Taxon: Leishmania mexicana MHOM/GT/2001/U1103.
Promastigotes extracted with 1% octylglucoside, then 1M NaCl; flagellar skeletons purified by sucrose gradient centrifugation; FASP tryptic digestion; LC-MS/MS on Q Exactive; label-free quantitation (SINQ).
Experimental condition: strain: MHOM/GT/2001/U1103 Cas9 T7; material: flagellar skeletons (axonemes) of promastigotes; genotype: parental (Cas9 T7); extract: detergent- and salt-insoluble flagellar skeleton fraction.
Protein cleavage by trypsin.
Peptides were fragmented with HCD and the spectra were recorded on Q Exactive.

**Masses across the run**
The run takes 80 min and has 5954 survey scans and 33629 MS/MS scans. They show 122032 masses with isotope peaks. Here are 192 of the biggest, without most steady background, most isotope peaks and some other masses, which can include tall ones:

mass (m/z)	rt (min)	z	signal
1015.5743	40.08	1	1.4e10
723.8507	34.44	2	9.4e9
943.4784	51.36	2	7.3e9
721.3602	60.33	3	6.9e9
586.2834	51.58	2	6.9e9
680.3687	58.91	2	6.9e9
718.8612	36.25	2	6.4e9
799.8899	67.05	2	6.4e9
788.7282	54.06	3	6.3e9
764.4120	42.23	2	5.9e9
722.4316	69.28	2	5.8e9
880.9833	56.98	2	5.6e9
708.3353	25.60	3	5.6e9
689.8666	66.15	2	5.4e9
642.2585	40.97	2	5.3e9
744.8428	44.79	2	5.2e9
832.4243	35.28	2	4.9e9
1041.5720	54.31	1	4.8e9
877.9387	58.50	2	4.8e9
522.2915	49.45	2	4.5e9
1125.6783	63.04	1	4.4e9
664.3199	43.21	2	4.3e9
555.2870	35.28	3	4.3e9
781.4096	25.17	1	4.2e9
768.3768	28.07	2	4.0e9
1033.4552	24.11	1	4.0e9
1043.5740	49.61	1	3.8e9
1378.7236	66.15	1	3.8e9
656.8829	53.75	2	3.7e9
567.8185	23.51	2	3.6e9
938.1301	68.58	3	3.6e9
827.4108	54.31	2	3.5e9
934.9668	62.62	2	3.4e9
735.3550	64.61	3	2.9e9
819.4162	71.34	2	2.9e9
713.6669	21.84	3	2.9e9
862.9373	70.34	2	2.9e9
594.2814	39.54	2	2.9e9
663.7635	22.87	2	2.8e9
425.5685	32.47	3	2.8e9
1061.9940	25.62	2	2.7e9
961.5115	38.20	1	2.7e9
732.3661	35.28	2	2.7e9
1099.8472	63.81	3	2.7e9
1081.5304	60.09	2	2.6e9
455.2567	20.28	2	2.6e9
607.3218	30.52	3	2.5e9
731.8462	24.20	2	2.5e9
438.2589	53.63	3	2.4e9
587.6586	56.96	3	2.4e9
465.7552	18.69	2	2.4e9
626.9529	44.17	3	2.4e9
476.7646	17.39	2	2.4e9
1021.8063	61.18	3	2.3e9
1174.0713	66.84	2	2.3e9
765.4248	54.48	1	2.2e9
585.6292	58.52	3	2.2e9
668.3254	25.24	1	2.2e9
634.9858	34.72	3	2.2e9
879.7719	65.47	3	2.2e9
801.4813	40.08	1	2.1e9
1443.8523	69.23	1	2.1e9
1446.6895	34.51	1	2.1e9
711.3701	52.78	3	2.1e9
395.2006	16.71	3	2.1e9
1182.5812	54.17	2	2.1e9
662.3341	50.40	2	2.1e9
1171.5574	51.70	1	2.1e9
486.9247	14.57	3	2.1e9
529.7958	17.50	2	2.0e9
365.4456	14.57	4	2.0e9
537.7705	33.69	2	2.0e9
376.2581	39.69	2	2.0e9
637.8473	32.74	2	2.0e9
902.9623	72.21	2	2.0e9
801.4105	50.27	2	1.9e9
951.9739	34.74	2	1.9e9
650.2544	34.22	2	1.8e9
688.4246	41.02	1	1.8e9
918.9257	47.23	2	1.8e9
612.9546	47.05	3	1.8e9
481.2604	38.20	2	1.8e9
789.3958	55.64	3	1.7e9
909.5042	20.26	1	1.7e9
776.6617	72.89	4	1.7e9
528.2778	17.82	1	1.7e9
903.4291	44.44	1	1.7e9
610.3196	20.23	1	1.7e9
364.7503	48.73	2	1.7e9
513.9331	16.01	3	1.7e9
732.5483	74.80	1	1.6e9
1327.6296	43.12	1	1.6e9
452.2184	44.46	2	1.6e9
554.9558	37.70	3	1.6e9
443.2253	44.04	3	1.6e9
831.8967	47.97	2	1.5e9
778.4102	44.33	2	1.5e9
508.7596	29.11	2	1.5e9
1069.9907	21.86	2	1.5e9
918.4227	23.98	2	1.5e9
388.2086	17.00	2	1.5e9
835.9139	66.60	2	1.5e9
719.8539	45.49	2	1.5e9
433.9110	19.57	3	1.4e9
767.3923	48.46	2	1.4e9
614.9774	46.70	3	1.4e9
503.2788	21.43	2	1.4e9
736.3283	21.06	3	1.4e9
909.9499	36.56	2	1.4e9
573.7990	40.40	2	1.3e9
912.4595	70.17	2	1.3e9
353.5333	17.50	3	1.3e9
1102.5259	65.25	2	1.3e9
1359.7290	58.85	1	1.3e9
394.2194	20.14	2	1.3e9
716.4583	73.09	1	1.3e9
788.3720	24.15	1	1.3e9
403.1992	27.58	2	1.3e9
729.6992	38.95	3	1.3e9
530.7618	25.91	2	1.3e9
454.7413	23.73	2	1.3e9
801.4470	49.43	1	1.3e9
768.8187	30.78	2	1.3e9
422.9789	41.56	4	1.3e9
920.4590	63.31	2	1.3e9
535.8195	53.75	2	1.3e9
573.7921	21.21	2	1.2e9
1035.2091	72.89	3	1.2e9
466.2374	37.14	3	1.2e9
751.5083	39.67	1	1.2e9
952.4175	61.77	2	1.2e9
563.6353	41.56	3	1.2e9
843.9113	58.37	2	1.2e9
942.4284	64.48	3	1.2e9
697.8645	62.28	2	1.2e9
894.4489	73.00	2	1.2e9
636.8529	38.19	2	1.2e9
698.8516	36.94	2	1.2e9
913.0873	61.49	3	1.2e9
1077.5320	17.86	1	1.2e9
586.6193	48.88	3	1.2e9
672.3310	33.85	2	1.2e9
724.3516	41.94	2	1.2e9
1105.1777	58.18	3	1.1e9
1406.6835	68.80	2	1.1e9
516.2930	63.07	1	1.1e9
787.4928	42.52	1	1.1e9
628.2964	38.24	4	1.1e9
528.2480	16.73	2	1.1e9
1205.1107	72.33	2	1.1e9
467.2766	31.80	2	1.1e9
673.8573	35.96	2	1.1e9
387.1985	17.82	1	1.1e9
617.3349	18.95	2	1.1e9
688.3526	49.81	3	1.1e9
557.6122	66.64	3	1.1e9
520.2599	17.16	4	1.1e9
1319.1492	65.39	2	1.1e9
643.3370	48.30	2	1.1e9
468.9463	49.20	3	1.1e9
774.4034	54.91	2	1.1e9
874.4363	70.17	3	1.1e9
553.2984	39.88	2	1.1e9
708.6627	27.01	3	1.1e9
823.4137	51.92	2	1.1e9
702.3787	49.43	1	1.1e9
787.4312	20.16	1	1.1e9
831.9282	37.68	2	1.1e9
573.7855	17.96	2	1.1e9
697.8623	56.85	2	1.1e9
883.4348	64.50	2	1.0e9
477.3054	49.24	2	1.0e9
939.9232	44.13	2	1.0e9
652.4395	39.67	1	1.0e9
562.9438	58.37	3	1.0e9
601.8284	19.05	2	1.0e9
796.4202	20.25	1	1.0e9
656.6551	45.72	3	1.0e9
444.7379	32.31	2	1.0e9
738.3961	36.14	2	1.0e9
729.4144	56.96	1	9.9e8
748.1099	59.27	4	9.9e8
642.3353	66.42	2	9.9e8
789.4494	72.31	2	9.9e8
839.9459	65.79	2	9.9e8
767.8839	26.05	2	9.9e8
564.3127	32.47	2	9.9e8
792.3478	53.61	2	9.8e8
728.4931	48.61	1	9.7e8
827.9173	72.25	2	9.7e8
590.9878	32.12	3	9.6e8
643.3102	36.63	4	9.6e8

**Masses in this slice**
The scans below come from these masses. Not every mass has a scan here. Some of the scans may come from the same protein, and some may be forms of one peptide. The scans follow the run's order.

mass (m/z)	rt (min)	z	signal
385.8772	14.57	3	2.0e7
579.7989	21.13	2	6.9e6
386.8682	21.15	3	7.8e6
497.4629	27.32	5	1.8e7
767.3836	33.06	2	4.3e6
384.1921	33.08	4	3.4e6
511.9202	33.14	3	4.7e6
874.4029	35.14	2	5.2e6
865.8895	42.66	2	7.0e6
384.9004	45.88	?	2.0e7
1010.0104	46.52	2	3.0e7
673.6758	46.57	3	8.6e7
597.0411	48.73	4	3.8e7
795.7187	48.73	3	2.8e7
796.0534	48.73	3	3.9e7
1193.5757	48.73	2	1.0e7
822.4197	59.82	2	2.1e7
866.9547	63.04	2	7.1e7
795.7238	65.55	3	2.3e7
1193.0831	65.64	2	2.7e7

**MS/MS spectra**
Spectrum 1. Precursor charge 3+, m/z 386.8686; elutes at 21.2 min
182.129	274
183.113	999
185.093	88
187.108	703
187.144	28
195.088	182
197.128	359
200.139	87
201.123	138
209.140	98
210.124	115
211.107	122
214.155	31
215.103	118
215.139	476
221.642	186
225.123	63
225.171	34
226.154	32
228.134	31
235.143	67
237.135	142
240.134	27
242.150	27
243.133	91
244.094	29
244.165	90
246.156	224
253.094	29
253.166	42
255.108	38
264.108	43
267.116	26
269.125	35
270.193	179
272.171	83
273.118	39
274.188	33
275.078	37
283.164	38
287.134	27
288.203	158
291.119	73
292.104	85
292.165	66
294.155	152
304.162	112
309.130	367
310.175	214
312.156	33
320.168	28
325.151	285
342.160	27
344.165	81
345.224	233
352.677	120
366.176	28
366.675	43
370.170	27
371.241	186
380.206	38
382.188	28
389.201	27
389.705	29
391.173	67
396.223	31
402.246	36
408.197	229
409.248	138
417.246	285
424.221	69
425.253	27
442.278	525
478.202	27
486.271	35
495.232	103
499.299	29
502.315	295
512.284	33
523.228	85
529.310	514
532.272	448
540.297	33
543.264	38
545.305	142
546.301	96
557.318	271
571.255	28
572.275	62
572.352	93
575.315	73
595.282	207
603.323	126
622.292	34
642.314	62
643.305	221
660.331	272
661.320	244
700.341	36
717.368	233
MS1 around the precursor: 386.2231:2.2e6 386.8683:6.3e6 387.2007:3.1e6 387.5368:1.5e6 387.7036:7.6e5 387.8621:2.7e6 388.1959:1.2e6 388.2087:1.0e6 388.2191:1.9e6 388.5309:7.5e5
Plausible peptides:
- QVDVNGHVYK (good)
Protein: Adenylosuccinate synthetase (LMXM_13_1190, E9APE3)
Peak assignments:
mz,ion
325.15,b3-H2O
717.37,y6
310.18,y2
595.28,b6-H2O
409.25,y3
603.32,y5
211.11,b2-NH3
210.12,b2-H2O
546.30,y4
200.14,a2
424.22,b4-H2O
292.17,y2-H2O
366.68,b7-H2O^2
700.34,y6-NH3
228.13,b2

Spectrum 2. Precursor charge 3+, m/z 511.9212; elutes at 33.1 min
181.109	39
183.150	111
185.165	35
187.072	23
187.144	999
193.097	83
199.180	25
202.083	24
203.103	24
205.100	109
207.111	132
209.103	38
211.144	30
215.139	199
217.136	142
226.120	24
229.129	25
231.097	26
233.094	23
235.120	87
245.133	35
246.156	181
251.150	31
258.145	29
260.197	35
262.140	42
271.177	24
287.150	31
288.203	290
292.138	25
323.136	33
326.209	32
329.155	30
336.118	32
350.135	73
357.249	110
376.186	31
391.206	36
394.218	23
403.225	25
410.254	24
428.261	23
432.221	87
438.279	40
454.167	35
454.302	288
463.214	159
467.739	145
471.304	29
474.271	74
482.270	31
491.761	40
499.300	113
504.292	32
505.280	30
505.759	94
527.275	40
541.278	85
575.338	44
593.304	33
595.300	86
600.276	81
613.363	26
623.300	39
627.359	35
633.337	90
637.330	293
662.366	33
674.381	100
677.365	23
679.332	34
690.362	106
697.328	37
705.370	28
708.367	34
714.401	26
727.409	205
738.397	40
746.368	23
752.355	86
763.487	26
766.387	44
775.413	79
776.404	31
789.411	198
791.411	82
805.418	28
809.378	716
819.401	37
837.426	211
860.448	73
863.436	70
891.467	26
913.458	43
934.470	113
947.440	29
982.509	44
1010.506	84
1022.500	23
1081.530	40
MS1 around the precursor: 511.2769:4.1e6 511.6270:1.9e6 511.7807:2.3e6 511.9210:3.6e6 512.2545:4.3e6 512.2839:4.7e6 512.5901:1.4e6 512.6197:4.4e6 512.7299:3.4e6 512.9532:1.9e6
Plausible peptides:
- TLFRDGFPHSNDK (firm)
Protein: Adenylosuccinate synthetase (LMXM_13_1190, E9APE3)
Peak assignments:
mz,ion
187.14,a2
837.43,b7
215.14,b2
463.21,y4
467.74,b8^2
934.47,b8
690.36,b6
633.34,b5
600.28,y5
262.14,y2
527.28,b9-H2O^2
819.40,b7-H2O
697.33,y6
454.17,internal-HSND
662.37,a6
376.19,y3
251.15,b4-NH3^2
329.16,internal-RDG

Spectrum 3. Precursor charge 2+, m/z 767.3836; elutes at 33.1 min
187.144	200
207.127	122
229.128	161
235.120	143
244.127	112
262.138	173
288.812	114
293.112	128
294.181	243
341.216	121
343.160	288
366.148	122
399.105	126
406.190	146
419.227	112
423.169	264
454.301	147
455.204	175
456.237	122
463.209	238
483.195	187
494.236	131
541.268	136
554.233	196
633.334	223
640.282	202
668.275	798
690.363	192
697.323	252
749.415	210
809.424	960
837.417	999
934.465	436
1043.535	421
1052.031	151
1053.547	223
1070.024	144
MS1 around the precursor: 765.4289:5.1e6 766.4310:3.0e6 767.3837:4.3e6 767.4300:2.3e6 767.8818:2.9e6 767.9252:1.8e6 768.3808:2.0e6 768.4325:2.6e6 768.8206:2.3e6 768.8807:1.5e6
Same neutral mass as scan 2, at another charge and at about the same time. The peaks in common include scan 2's b5, b6, b7, b8, y2, y4 and y6.
Plausible peptides:
- TLFRDGFPHSNDK (good)
Protein: Adenylosuccinate synthetase (LMXM_13_1190, E9APE3)
Peak assignments:
mz,ion
837.42,b7
809.42,a7
934.47,b8
697.32,y6
463.21,y4
633.33,b5
1053.55,b9-H2O
187.14,a2
690.36,b6
262.14,y2
244.13,y2-H2O

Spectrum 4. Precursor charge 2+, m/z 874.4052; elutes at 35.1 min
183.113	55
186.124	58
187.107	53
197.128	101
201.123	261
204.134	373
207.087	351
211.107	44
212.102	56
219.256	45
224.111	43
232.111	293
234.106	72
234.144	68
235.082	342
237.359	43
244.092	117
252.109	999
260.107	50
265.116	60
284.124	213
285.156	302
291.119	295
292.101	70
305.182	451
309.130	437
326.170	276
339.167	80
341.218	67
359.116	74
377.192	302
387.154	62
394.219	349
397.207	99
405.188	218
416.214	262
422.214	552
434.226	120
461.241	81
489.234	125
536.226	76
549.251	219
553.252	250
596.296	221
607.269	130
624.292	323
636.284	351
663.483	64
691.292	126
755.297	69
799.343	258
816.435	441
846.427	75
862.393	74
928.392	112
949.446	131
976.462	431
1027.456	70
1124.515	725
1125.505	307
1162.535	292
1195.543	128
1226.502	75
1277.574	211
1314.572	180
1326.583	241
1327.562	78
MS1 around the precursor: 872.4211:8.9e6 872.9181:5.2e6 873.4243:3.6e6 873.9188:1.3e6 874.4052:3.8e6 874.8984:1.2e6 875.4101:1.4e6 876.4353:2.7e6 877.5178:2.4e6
Plausible peptides:
- HNGIMAPVEYSDETGK (good)
Protein: Adenylosuccinate synthetase (LMXM_13_1190, E9APE3)
Peak assignments:
mz,ion
252.11,b2
1124.52,y10
422.21,b4
305.18,y3
309.13,b3
204.13,y2
636.28,y6
394.22,a4
235.08,b2-NH3
624.29,b6
285.16,internal-NGI
291.12,b3-H2O
326.17,internal-PVE
416.21,y4-H2O
799.34,y7
553.25,b5
1326.58,y12
596.30,a6
549.25,y5
405.19,b4-NH3
1314.57,b12
949.45,b9
607.27,b6-NH3
1195.54,y11
691.29,internal-PVEYSD
489.23,internal-PVEY
434.23,y4
928.39,y8
197.13,internal-PV
397.21,internal-APVE
536.23,b5-NH3
292.10,b3-NH3
1027.46,y9
186.12,y2-H2O
187.11,y2-NH3
224.11,a2

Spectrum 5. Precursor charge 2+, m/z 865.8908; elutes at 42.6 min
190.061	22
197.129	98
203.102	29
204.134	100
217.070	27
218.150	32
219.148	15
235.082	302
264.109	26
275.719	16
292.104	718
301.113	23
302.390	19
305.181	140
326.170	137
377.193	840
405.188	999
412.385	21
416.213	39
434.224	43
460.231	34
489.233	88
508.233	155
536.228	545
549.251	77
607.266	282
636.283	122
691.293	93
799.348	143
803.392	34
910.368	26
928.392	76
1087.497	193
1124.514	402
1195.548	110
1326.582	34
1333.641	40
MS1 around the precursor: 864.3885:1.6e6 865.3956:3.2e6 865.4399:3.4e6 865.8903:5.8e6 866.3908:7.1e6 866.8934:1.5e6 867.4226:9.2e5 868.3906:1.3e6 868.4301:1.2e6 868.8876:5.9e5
Relative to scan 4, this peptide measures about 17.03 Da lighter. Shared peaks include that scan's y4, y5, y6, y7, y8, y10, y11 and y12. Moved by the same mass: scan 4's b2 to 235.08, b3 to 292.10, b4 to 405.19, b5 to 536.23, b6 to 607.27.
Plausible peptides:
- HN[-17.0265]GIMAPVEYSDETGK (fair)
Protein: Adenylosuccinate synthetase (LMXM_13_1190, E9APE3), if the peptide is right
Peak assignments:
mz,ion
405.19,b4
377.19,a4
292.10,b3
536.23,b5
1124.51,y10
235.08,b2
607.27,b6
508.23,a5
799.35,y7
305.18,y3
326.17,internal-PVE
636.28,y6
1195.55,y11
204.13,y2
197.13,internal-PV
691.29,internal-PVEYSD
489.23,internal-PVEY
549.25,y5
928.39,y8
434.22,y4
416.21,y4-H2O
803.39,b8
1326.58,y12
217.07,b2-H2O
264.11,a3

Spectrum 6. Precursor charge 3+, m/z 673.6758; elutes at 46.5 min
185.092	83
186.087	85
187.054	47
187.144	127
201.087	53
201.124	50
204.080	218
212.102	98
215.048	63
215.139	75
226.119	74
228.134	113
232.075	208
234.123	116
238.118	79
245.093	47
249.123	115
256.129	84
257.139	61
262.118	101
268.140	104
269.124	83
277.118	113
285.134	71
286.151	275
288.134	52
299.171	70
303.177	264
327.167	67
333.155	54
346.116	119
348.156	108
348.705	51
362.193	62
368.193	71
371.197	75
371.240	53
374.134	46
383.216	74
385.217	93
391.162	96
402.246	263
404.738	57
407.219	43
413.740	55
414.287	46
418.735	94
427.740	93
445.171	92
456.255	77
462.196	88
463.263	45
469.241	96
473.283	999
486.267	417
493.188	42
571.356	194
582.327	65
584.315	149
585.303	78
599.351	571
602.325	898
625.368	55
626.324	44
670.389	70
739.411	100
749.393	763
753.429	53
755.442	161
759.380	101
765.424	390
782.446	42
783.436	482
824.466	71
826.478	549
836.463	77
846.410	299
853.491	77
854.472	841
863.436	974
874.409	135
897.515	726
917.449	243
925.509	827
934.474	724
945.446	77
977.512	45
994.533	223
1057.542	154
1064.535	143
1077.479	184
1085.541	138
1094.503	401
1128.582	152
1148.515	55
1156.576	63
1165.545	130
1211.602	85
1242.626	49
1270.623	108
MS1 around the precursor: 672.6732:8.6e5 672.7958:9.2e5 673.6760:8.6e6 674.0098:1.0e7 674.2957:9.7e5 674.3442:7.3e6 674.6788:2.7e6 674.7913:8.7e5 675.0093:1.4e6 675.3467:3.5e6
Plausible peptides:
- TLRDLPSAAC[+57.0215]ANFEAVQR (firm)
Protein: Adenylosuccinate synthetase (LMXM_13_1190, E9APE3)
Peak assignments:
mz,ion
473.28,y4
863.44,y7
602.33,y5
854.47,b8
925.51,b9
749.39,y6
897.52,a9
934.47,y8
599.35,b5
826.48,a8
783.44,b7
486.27,b4
1094.50,y9
765.42,b7-H2O
846.41,y7-NH3
286.15,y2-NH3
303.18,y2
402.25,y3
917.45,y8-NH3
204.08,internal-AC[+57.0215]-CO
232.08,internal-AC[+57.0215]
571.36,a5
1077.48,y9-NH3
755.44,a7
1057.54,a10
1128.58,a11
584.32,y5-H2O
1085.54,b10
1165.55,y10
187.14,a2
346.12,internal-C[+57.0215]AN
234.12,internal-NF-CO
249.12,internal-FE-CO
228.13,internal-VQ
277.12,internal-FE
348.16,internal-FEA
1270.62,b12
262.12,internal-NF
391.16,internal-NFE
469.24,b4-NH3
418.74,b8-H2O^2
427.74,b8^2
385.22,y3-NH3
462.20,internal-ANFE
186.09,internal-AN
256.13,internal-PSA
185.09,internal-PS
238.12,internal-PSA-H2O
585.30,y5-NH3
456.26,y4-NH3
836.46,b8-H2O
215.14,b2
383.22,b7-H2O^2
299.17,internal-AVQ
327.17,internal-PSAA
582.33,b5-NH3
1156.58,b11
1148.52,y10-NH3
333.16,internal-ANF
201.09,internal-EA
371.24,b3
348.71,b6^2
1242.63,a12
463.26,b9^2
493.19,internal-C[+57.0215]ANF

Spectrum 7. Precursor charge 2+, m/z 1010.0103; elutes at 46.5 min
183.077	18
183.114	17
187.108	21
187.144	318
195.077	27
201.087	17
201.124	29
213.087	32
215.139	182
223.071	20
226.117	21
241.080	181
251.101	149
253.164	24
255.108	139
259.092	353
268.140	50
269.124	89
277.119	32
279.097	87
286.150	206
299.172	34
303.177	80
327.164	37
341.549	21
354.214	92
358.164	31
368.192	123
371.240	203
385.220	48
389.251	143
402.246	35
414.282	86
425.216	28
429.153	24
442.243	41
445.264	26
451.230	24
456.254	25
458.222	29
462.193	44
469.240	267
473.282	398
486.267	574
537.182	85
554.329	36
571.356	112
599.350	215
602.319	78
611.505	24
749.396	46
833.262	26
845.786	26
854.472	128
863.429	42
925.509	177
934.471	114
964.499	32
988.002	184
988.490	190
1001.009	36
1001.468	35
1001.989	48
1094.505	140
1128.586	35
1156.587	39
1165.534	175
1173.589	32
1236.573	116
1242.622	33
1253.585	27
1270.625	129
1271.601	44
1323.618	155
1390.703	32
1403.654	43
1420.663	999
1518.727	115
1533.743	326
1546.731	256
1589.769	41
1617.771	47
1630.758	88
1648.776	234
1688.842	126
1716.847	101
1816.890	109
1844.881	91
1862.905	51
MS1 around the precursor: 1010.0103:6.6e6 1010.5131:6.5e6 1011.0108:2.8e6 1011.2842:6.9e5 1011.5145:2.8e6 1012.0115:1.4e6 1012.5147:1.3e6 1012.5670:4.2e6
Same neutral mass as scan 6, in a different charge state and at about the same time. The peaks in common include that scan's y3, y4, y5, y6, y7, y8, y9 and y10.
Plausible peptides:
- TLRDLPSAAC[+57.0215]ANFEAVQR (firm)
Protein: Adenylosuccinate synthetase (LMXM_13_1190, E9APE3)
Peak assignments:
mz,ion
1420.66,y13
486.27,b4
473.28,y4
1533.74,y14
187.14,a2
469.24,b4-NH3
1546.73,b14
1648.78,y15
599.35,b5
286.15,y2-NH3
371.24,b3
215.14,b2
925.51,b9
1165.53,y10
1323.62,y12
1094.51,y9
1270.63,b12
854.47,b8
1688.84,a16
1236.57,y11
1518.73,a14
934.47,y8
571.36,a5
1816.89,a17
1716.85,b16
354.21,b3-NH3
1844.88,b17
1630.76,y15-H2O
303.18,y2
602.32,y5
385.22,y3-NH3
1617.77,b15
749.40,y6
863.43,y7
1589.77,a15
1156.59,b11
327.16,internal-PSAA
1001.01,parent-H2O^2
1128.59,a11
402.25,y3
299.17,internal-AVQ
1242.62,a12
277.12,internal-FE
1253.59,b12-NH3
456.25,y4-NH3
183.08,internal-EA-H2O
201.09,internal-EA

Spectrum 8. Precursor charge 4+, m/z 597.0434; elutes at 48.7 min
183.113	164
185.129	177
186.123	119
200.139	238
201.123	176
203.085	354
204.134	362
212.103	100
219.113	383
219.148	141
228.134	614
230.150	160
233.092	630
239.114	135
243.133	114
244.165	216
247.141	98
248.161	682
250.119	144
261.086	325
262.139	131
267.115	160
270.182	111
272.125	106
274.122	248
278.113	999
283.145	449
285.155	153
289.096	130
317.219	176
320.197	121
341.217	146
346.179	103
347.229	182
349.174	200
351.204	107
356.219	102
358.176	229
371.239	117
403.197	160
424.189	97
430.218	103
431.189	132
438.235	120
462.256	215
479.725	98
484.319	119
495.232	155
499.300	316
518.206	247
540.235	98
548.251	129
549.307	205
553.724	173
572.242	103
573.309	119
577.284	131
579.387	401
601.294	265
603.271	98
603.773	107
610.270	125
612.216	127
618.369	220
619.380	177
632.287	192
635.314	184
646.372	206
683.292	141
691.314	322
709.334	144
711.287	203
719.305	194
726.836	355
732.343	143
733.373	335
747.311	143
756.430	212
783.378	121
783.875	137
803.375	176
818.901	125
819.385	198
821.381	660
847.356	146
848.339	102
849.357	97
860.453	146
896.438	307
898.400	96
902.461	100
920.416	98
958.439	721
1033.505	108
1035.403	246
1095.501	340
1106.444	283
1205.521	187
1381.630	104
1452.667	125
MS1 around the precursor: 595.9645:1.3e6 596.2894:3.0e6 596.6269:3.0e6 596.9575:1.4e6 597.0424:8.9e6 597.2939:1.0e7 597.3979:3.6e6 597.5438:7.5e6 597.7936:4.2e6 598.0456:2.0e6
Plausible peptides:
- YNIGVAMAIASAQHHGEC[+57.0215]GAVTK (firm)
Protein: Adenylosuccinate synthetase (LMXM_13_1190, E9APE3)
Peak assignments:
mz,ion
278.11,b2
958.44,y9
248.16,y2
821.38,y8
228.13,internal-GVA
726.84,y14^2
1095.50,y10
261.09,b2-NH3
691.31,y13^2
601.29,b6-NH3
274.12,internal-AMA
635.31,y6
347.23,y3
803.38,b8-NH3
201.12,y4-NH3^2
230.15,y2-H2O
285.16,internal-NIG
341.22,internal-IGVA
250.12,a2
732.34,b7-NH3
783.88,y15^2+i
431.19,b4-NH3
289.10,internal-C[+57.0215]GA
548.25,y10^2
818.90,y16^2
1452.67,y14
783.38,y15^2
270.18,internal-IGV
603.77,y11-NH3^2
1381.63,y13
479.73,y9^2

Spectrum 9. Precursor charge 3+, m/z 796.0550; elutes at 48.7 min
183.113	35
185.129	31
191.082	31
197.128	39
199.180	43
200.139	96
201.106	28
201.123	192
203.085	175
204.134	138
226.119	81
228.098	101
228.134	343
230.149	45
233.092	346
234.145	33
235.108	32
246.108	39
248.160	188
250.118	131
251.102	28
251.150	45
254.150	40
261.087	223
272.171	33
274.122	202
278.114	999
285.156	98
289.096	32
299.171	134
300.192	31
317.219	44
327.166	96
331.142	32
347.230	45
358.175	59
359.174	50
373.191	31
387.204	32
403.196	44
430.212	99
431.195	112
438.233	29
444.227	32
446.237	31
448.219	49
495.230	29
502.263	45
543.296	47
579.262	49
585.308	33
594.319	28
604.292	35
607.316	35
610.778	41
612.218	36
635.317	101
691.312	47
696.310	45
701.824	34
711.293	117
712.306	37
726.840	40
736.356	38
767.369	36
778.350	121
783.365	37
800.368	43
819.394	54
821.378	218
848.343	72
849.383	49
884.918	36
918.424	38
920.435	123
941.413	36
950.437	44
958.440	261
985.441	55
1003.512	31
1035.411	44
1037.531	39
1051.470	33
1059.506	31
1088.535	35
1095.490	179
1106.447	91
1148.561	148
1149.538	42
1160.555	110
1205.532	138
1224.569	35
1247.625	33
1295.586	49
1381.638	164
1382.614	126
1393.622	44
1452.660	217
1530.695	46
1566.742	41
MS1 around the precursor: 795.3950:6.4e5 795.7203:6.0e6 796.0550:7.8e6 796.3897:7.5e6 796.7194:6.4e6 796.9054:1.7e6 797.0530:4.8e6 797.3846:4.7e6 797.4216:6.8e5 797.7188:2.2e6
Plausible peptides:
- YNIGVAMAIASAQHHGEC[+57.0215]GAVTK isolated at M+1 (firm)
Protein: Adenylosuccinate synthetase (LMXM_13_1190, E9APE3)
Peak assignments:
mz,ion
278.11,b2
228.13,internal-NI
958.44,y9
261.09,b2-NH3
821.38,y8
1452.66,y14
274.12,internal-AMA
201.12,y4-NH3^2
248.16,y2
1095.49,y10
203.09,internal-AM
1381.64,y13
1205.53,y11-H2O
250.12,a2
431.20,b4-NH3
635.32,y6
430.21,b4-H2O
285.16,internal-NIG
200.14,internal-NI-CO
359.17,internal-GVAM
448.22,b4
691.31,y13^2
347.23,y3
230.15,y2-H2O
726.84,y14^2
783.37,y15^2
941.41,y9-NH3
289.10,internal-C[+57.0215]GA
387.20,internal-AMAI
373.19,b3-H2O
185.13,internal-AI

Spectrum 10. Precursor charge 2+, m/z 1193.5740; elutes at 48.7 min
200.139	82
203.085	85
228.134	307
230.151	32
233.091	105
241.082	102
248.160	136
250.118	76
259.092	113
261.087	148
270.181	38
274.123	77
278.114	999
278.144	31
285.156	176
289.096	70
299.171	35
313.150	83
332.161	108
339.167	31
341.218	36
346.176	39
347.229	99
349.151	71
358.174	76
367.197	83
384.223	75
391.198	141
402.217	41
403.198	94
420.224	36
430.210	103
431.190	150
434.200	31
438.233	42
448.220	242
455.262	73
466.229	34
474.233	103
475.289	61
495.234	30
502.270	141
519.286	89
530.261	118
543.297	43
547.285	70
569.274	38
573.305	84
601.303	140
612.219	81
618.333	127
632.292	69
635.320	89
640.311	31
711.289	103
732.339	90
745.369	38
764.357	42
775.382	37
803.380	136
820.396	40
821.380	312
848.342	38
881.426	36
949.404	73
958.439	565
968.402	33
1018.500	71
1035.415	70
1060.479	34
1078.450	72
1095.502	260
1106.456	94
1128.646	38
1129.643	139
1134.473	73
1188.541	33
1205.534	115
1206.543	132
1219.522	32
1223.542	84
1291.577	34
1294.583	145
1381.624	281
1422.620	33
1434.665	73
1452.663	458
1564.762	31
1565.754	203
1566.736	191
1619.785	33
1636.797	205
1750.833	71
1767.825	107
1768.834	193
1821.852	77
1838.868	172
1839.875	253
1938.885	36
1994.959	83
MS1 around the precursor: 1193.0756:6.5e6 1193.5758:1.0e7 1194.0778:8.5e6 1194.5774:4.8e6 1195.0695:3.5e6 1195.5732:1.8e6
Plausible peptides:
- YNIGVAMAIASAQHHGEC[+57.0215]GAVTK isolated at M+1 (firm)
Protein: Adenylosuccinate synthetase (LMXM_13_1190, E9APE3)
Peak assignments:
mz,ion
278.11,b2
958.44,y9
1452.66,y14
821.38,y8
228.13,internal-NI
1381.62,y13
1095.50,y10
1839.88,y18+i
448.22,b4
1636.80,y16
1565.75,y15
1768.83,y17+i
285.16,internal-NIG
1838.87,y18
431.19,b4-NH3
261.09,b2-NH3
1294.58,y12
391.20,b3
601.30,b6-NH3
803.38,b8-NH3
248.16,y2
1206.54,y11-NH3
618.33,b6
530.26,b5-NH3
1205.53,y11-H2O
1767.83,y17
430.21,b4-H2O
347.23,y3
732.34,b7-NH3
635.32,y6
203.09,internal-AM
1223.54,y11
1994.96,y20
200.14,internal-NI-CO
274.12,internal-AMA
1821.85,y18-NH3
250.12,a2
358.17,internal-ASAQ
384.22,internal-NIGV
1434.67,y14-H2O
1750.83,b17
289.10,internal-C[+57.0215]GA
547.29,b5
475.29,y5
764.36,y7
820.40,b8
270.18,internal-IGV
341.22,internal-IGVA
420.22,a4
1060.48,b21-H2O^2
1619.79,y16-NH3
230.15,y2-H2O
1564.76,b15

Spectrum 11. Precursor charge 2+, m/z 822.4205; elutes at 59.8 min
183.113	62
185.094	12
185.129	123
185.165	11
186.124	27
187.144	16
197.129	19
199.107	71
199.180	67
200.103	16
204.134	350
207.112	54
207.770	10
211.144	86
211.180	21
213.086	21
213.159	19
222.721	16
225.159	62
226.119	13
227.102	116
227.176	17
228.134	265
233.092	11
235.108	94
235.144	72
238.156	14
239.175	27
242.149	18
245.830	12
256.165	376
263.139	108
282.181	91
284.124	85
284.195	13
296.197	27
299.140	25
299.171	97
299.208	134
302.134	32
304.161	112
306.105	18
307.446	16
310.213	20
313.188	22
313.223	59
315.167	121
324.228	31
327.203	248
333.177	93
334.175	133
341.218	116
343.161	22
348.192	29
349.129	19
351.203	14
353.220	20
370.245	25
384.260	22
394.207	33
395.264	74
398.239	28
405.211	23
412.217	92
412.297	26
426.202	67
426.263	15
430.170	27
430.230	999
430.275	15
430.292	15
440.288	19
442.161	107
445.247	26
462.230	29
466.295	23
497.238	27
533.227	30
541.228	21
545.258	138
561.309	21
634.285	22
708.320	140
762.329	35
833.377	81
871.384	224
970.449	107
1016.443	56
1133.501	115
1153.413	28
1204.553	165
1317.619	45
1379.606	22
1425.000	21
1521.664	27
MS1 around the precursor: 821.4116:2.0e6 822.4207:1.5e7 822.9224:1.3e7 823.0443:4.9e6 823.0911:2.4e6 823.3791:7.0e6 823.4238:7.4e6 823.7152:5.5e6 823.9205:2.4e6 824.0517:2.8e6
Plausible peptides:
- VGVAIAYVYYDPEGK (firm)
Protein: Adenylosuccinate synthetase (LMXM_13_1190, E9APE3)
Peak assignments:
mz,ion
430.23,y4
256.17,b3
204.13,y2
228.13,internal-GVA
327.20,b4
871.38,y7
1204.55,y10
708.32,y6
545.26,y5
299.21,a4
334.18,internal-AYV
185.13,internal-AI
315.17,y3-H2O
341.22,internal-GVAI
227.10,internal-PE
263.14,internal-YV
970.45,y8
442.16,internal-YYD
235.11,internal-AY
333.18,y3
412.22,y4-H2O
284.12,internal-PEG
235.14,internal-YV-CO
199.11,internal-PE-CO
426.20,internal-YVY
207.11,internal-AY-CO
348.19,internal-IAY
497.24,internal-AYVY
186.12,y2-H2O
541.23,internal-VYYD
213.09,internal-DP
440.29,b5
238.16,b3-H2O
284.20,internal-VAI
185.09,internal-DP-CO

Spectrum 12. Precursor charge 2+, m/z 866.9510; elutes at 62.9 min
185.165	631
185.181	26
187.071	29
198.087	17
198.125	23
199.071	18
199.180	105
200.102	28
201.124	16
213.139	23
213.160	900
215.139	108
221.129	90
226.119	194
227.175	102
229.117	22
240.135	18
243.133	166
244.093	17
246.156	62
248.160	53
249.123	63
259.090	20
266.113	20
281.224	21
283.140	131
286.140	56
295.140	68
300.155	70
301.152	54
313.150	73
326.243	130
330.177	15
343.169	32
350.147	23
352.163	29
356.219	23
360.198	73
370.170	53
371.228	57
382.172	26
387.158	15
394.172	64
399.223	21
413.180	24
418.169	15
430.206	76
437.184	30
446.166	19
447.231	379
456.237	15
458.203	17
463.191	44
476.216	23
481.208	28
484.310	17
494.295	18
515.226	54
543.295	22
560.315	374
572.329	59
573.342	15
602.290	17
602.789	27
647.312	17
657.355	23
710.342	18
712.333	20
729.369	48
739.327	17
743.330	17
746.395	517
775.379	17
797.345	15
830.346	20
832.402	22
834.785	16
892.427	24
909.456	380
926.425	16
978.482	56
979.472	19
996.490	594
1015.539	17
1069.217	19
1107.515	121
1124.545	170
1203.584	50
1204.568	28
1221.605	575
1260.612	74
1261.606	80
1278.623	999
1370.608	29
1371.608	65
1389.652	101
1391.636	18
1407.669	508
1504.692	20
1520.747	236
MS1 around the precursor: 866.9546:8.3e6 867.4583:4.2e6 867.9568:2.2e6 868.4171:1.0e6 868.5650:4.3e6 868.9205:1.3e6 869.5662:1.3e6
Plausible peptides:
- VLLEGPQSYWLSNAR (firm)
Protein: Adenylosuccinate synthetase (LMXM_13_1190, E9APE3)
Peak assignments:
mz,ion
1278.62,y11
213.16,b2
185.17,a2
996.49,y8
1221.61,y10
746.40,y6
1407.67,y12
909.46,y7
447.23,y4
560.32,y5
1520.75,y13
226.12,internal-PQ
1124.55,y9
243.13,internal-LE
283.14,internal-GPQ
326.24,b3
1107.52,y9-NH3
215.14,internal-LE-CO
199.18,internal-LL-CO
227.18,internal-LL
1389.65,y12-H2O
1261.61,y11-NH3
430.21,y4-NH3
1260.61,y11-H2O
313.15,internal-PQS
360.20,y3
300.16,internal-LEG
295.14,internal-PQS-H2O
246.16,y2
978.48,y8-H2O
370.17,internal-GPQS
1203.58,y10-H2O
729.37,y6-NH3
343.17,y3-NH3
437.18,internal-SYW
187.07,internal-EG
1204.57,y10-NH3
602.79,y10-NH3^2
892.43,y7-NH3
350.15,internal-YW
198.13,internal-PQ-CO
356.22,internal-LLE
476.22,internal-PQSY
979.47,y8-NH3
494.30,b5-H2O
775.38,internal-PQSYWL
201.12,internal-LS

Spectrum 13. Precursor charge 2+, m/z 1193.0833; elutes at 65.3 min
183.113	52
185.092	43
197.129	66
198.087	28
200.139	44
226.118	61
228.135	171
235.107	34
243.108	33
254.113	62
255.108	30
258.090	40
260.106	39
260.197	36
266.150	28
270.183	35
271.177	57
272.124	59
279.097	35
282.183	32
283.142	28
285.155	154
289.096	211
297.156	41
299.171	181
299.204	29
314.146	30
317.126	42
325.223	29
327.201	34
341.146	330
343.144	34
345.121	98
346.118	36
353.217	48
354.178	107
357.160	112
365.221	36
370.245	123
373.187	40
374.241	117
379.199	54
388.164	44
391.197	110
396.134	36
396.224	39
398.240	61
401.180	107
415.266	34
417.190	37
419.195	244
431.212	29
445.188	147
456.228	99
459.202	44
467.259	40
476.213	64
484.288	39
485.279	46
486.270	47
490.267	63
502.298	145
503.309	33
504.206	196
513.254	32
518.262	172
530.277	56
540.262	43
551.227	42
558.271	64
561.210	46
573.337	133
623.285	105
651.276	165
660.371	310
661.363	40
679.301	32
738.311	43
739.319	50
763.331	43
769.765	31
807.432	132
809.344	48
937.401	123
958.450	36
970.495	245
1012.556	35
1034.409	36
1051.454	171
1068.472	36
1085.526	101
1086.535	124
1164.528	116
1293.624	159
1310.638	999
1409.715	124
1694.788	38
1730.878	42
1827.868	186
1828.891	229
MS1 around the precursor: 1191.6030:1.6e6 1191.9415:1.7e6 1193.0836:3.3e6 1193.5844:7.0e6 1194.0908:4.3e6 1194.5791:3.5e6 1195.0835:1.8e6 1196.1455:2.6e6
Plausible peptides:
- VGIGAC[+57.0215]PSSFVPQDYFSAQNIK (firm)
Protein: Adenylosuccinate synthetase (LMXM_13_1190, E9APE3)
Peak assignments:
mz,ion
1310.64,y11
341.15,internal-PQD
660.37,y6
970.50,y8
419.20,internal-PSSF
289.10,internal-GAC[+57.0215]
504.21,internal-PQDY
1827.87,y16
299.17,internal-GIGA
518.26,internal-PSSFV
228.14,internal-GIG
651.28,internal-PQDYF
1293.62,y11-NH3
502.30,y4
573.34,y5
807.43,y7
1086.54,y9+i
1409.72,y12
370.25,a5
374.24,y3
401.18,internal-SAQN
1085.53,y9
345.12,internal-C[+57.0215]PS
558.27,b6
254.11,internal-PSS-H2O
398.24,b5
272.12,internal-PSS
530.28,a6
485.28,y4-NH3
738.31,internal-PQDYFS
540.26,b6-H2O
484.29,y4-H2O
958.45,b10-H2O
260.20,y2
270.18,b3
327.20,b4
314.15,internal-AQN

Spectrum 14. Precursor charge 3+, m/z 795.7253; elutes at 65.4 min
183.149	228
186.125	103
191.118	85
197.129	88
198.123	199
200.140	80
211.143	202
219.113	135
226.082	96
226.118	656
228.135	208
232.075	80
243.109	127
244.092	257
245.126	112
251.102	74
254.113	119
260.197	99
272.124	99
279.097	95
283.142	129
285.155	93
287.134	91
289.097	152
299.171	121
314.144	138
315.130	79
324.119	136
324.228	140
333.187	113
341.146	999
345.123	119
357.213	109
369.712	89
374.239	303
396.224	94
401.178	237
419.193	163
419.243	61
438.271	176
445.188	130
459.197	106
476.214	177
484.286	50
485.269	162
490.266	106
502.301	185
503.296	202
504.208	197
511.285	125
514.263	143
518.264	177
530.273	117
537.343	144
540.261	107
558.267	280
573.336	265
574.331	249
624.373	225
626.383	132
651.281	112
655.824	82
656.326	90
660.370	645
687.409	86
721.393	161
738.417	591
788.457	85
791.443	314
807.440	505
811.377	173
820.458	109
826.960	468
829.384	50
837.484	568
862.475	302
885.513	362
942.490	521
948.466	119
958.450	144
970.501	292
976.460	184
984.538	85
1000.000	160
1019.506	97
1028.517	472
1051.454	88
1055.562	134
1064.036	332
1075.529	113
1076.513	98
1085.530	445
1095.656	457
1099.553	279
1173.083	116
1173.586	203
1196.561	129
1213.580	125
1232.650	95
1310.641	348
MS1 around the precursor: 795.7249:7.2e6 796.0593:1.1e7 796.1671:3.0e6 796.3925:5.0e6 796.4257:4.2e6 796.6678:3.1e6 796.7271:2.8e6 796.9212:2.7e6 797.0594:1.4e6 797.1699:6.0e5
Same neutral mass as scan 13, at another charge and at about the same time. Shared peaks include that scan's y3, y4, y5, y6, y7, y8, y9 and y11.
Plausible peptides:
- VGIGAC[+57.0215]PSSFVPQDYFSAQNIK (firm)
Protein: Adenylosuccinate synthetase (LMXM_13_1190, E9APE3)
Peak assignments:
mz,ion
341.15,internal-PQD
660.37,y6
807.44,y7
1085.53,y9
1310.64,y11
374.24,y3
970.50,y8
558.27,b6
573.34,y5
401.18,internal-SAQN
228.14,internal-GIG
504.21,internal-PQDY
502.30,y4
976.46,b10
518.26,internal-PSSFV
811.38,b9-H2O
419.19,internal-PSSF
485.27,y4-NH3
289.10,internal-GAC[+57.0215]
958.45,b10-H2O
314.14,internal-AQN
1196.56,y10-NH3
1213.58,y10
299.17,internal-GIGA
345.12,internal-C[+57.0215]PS
948.47,a10
254.11,internal-PSS-H2O
1075.53,b11
651.28,internal-PQDYF
357.21,y3-NH3
540.26,b6-H2O
272.12,internal-PSS
260.20,y2
287.13,internal-SAQ
656.33,y11^2+i
655.82,y11^2
484.29,y4-H2O
829.38,b9

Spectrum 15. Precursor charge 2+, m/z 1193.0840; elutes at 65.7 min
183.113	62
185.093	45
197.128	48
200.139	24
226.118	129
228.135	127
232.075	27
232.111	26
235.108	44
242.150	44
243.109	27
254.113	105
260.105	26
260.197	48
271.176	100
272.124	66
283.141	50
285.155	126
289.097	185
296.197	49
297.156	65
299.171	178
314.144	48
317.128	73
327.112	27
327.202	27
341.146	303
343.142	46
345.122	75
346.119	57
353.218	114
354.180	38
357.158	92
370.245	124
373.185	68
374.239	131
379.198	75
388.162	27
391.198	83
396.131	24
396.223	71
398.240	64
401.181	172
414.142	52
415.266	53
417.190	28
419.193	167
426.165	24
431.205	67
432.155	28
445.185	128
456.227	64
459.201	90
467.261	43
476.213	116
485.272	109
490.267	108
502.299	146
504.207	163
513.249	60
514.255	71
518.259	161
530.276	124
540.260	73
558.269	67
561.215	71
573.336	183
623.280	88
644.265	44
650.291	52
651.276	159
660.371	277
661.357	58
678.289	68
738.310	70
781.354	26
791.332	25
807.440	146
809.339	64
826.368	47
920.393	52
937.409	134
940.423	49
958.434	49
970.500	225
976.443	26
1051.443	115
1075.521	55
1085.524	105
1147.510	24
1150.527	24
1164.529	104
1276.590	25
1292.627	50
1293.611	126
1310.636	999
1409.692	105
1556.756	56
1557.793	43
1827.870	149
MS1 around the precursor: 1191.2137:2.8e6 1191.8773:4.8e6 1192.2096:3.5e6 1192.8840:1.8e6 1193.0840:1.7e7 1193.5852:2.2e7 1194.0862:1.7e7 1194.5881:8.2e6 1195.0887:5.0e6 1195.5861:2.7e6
The same neutral mass as scan 14, at another charge and at about the same time. The peaks in common include scan 14's y3, y4, y5, y6, y7, y8, y9 and y11.
Plausible peptides:
- VGIGAC[+57.0215]PSSFVPQDYFSAQNIK (firm)
Protein: Adenylosuccinate synthetase (LMXM_13_1190, E9APE3)
Peak assignments:
mz,ion
1310.64,y11
341.15,internal-PQD
660.37,y6
970.50,y8
289.10,internal-GAC[+57.0215]
573.34,y5
299.17,internal-GIGA
419.19,internal-PSSF
504.21,internal-PQDY
518.26,internal-PSSFV
651.28,internal-PQDYF
1827.87,y16
807.44,y7
502.30,y4
374.24,y3
228.14,internal-GIG
1293.61,y11-NH3
370.25,a5
530.28,a6
485.27,y4-NH3
254.11,internal-PSS-H2O
1409.69,y12
1085.52,y9
345.12,internal-C[+57.0215]PS
540.26,b6-H2O
738.31,internal-PQDYFS
558.27,b6
272.12,internal-PSS
398.24,b5
1556.76,y13
1075.52,b11
1292.63,y11-H2O
958.43,b10-H2O
314.14,internal-AQN
260.20,y2
242.15,internal-IGA
432.16,internal-C[+57.0215]PSS
327.20,b4
327.11,internal-C[+57.0215]PS-H2O
976.44,b10
426.17,internal-DYF

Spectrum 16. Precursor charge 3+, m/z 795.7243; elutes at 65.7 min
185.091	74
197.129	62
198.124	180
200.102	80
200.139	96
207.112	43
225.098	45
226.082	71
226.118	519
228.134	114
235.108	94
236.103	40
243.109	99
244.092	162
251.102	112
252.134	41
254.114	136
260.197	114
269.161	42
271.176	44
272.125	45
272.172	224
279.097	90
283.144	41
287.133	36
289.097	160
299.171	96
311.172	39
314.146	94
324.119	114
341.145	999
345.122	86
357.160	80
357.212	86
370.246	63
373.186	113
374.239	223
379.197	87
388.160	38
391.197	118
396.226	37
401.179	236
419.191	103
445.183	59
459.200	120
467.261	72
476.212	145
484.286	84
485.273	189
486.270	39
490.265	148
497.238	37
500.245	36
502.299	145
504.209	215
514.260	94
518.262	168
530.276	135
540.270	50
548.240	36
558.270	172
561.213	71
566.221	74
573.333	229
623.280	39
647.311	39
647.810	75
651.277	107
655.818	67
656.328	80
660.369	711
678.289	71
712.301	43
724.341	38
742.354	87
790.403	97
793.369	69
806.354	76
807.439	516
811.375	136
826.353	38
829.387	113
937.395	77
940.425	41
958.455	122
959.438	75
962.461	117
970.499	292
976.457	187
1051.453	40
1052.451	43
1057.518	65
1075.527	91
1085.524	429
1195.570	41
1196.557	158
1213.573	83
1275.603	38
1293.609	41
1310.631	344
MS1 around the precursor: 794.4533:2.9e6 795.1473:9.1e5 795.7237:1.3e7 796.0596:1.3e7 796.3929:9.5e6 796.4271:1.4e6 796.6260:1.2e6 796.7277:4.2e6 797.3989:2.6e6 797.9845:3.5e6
The same neutral mass as scan 13, at another charge and at about the same time. The peaks in common include that scan's y3, y4, y5, y6, y7, y8, y9 and y11.
Plausible peptides:
- VGIGAC[+57.0215]PSSFVPQDYFSAQNIK (firm)
Protein: Adenylosuccinate synthetase (LMXM_13_1190, E9APE3)
Peak assignments:
mz,ion
341.15,internal-PQD
660.37,y6
807.44,y7
1085.52,y9
1310.63,y11
970.50,y8
401.18,internal-SAQN
573.33,y5
374.24,y3
504.21,internal-PQDY
485.27,y4-NH3
976.46,b10
558.27,b6
518.26,internal-PSSFV
289.10,internal-GAC[+57.0215]
1196.56,y10-NH3
502.30,y4
254.11,internal-PSS-H2O
811.38,b9-H2O
530.28,a6
958.46,b10-H2O
260.20,y2
228.13,internal-GIG
829.39,b9
651.28,internal-PQDYF
419.19,internal-PSSF
790.40,y7-NH3
299.17,internal-GIGA
314.15,internal-AQN
1075.53,b11
742.35,b8
345.12,internal-C[+57.0215]PS
357.21,y3-NH3
484.29,y4-H2O
1213.57,y10
655.82,y11^2
1057.52,b11-H2O
272.13,internal-PSS
1293.61,y11-NH3
1195.57,y10-H2O
647.31,y11-NH3^2
724.34,b8-H2O
287.13,internal-SAQ

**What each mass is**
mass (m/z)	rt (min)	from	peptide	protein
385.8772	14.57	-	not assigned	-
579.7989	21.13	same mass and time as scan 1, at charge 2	QVDVNGHVYK	Adenylosuccinate synthetase (E9APE3)
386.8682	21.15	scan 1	QVDVNGHVYK	Adenylosuccinate synthetase (E9APE3)
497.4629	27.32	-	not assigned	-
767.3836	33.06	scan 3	TLFRDGFPHSNDK	Adenylosuccinate synthetase (E9APE3)
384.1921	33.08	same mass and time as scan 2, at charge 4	TLFRDGFPHSNDK	Adenylosuccinate synthetase (E9APE3)
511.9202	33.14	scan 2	TLFRDGFPHSNDK	Adenylosuccinate synthetase (E9APE3)
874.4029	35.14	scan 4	HNGIMAPVEYSDETGK	Adenylosuccinate synthetase (E9APE3)
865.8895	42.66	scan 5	HN[-17.0265]GIMAPVEYSDETGK (uncertain)	Adenylosuccinate synthetase (E9APE3), if the peptide is right
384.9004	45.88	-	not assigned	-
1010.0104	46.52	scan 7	TLRDLPSAAC[+57.0215]ANFEAVQR	Adenylosuccinate synthetase (E9APE3)
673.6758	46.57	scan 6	TLRDLPSAAC[+57.0215]ANFEAVQR	Adenylosuccinate synthetase (E9APE3)
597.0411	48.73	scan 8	YNIGVAMAIASAQHHGEC[+57.0215]GAVTK	Adenylosuccinate synthetase (E9APE3)
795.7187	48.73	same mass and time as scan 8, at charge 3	YNIGVAMAIASAQHHGEC[+57.0215]GAVTK	Adenylosuccinate synthetase (E9APE3)
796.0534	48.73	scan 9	YNIGVAMAIASAQHHGEC[+57.0215]GAVTK isolated at M+1	Adenylosuccinate synthetase (E9APE3)
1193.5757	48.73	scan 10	YNIGVAMAIASAQHHGEC[+57.0215]GAVTK isolated at M+1	Adenylosuccinate synthetase (E9APE3)
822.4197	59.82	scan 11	VGVAIAYVYYDPEGK	Adenylosuccinate synthetase (E9APE3)
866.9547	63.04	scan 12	VLLEGPQSYWLSNAR	Adenylosuccinate synthetase (E9APE3)
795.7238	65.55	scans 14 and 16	VGIGAC[+57.0215]PSSFVPQDYFSAQNIK	Adenylosuccinate synthetase (E9APE3)
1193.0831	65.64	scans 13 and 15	VGIGAC[+57.0215]PSSFVPQDYFSAQNIK	Adenylosuccinate synthetase (E9APE3)

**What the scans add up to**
- Scans 1, 2, 3, 4, 6, 7, 8, 9, 10, 11, 12, 13, 14, 15 and 16: 8 peptides of Adenylosuccinate synthetase (LMXM_13_1190, E9APE3). These scans cover residues 417-431, 475-527, 530-568 and 606-630 of its 712 residues. Scan 5 may belong here too.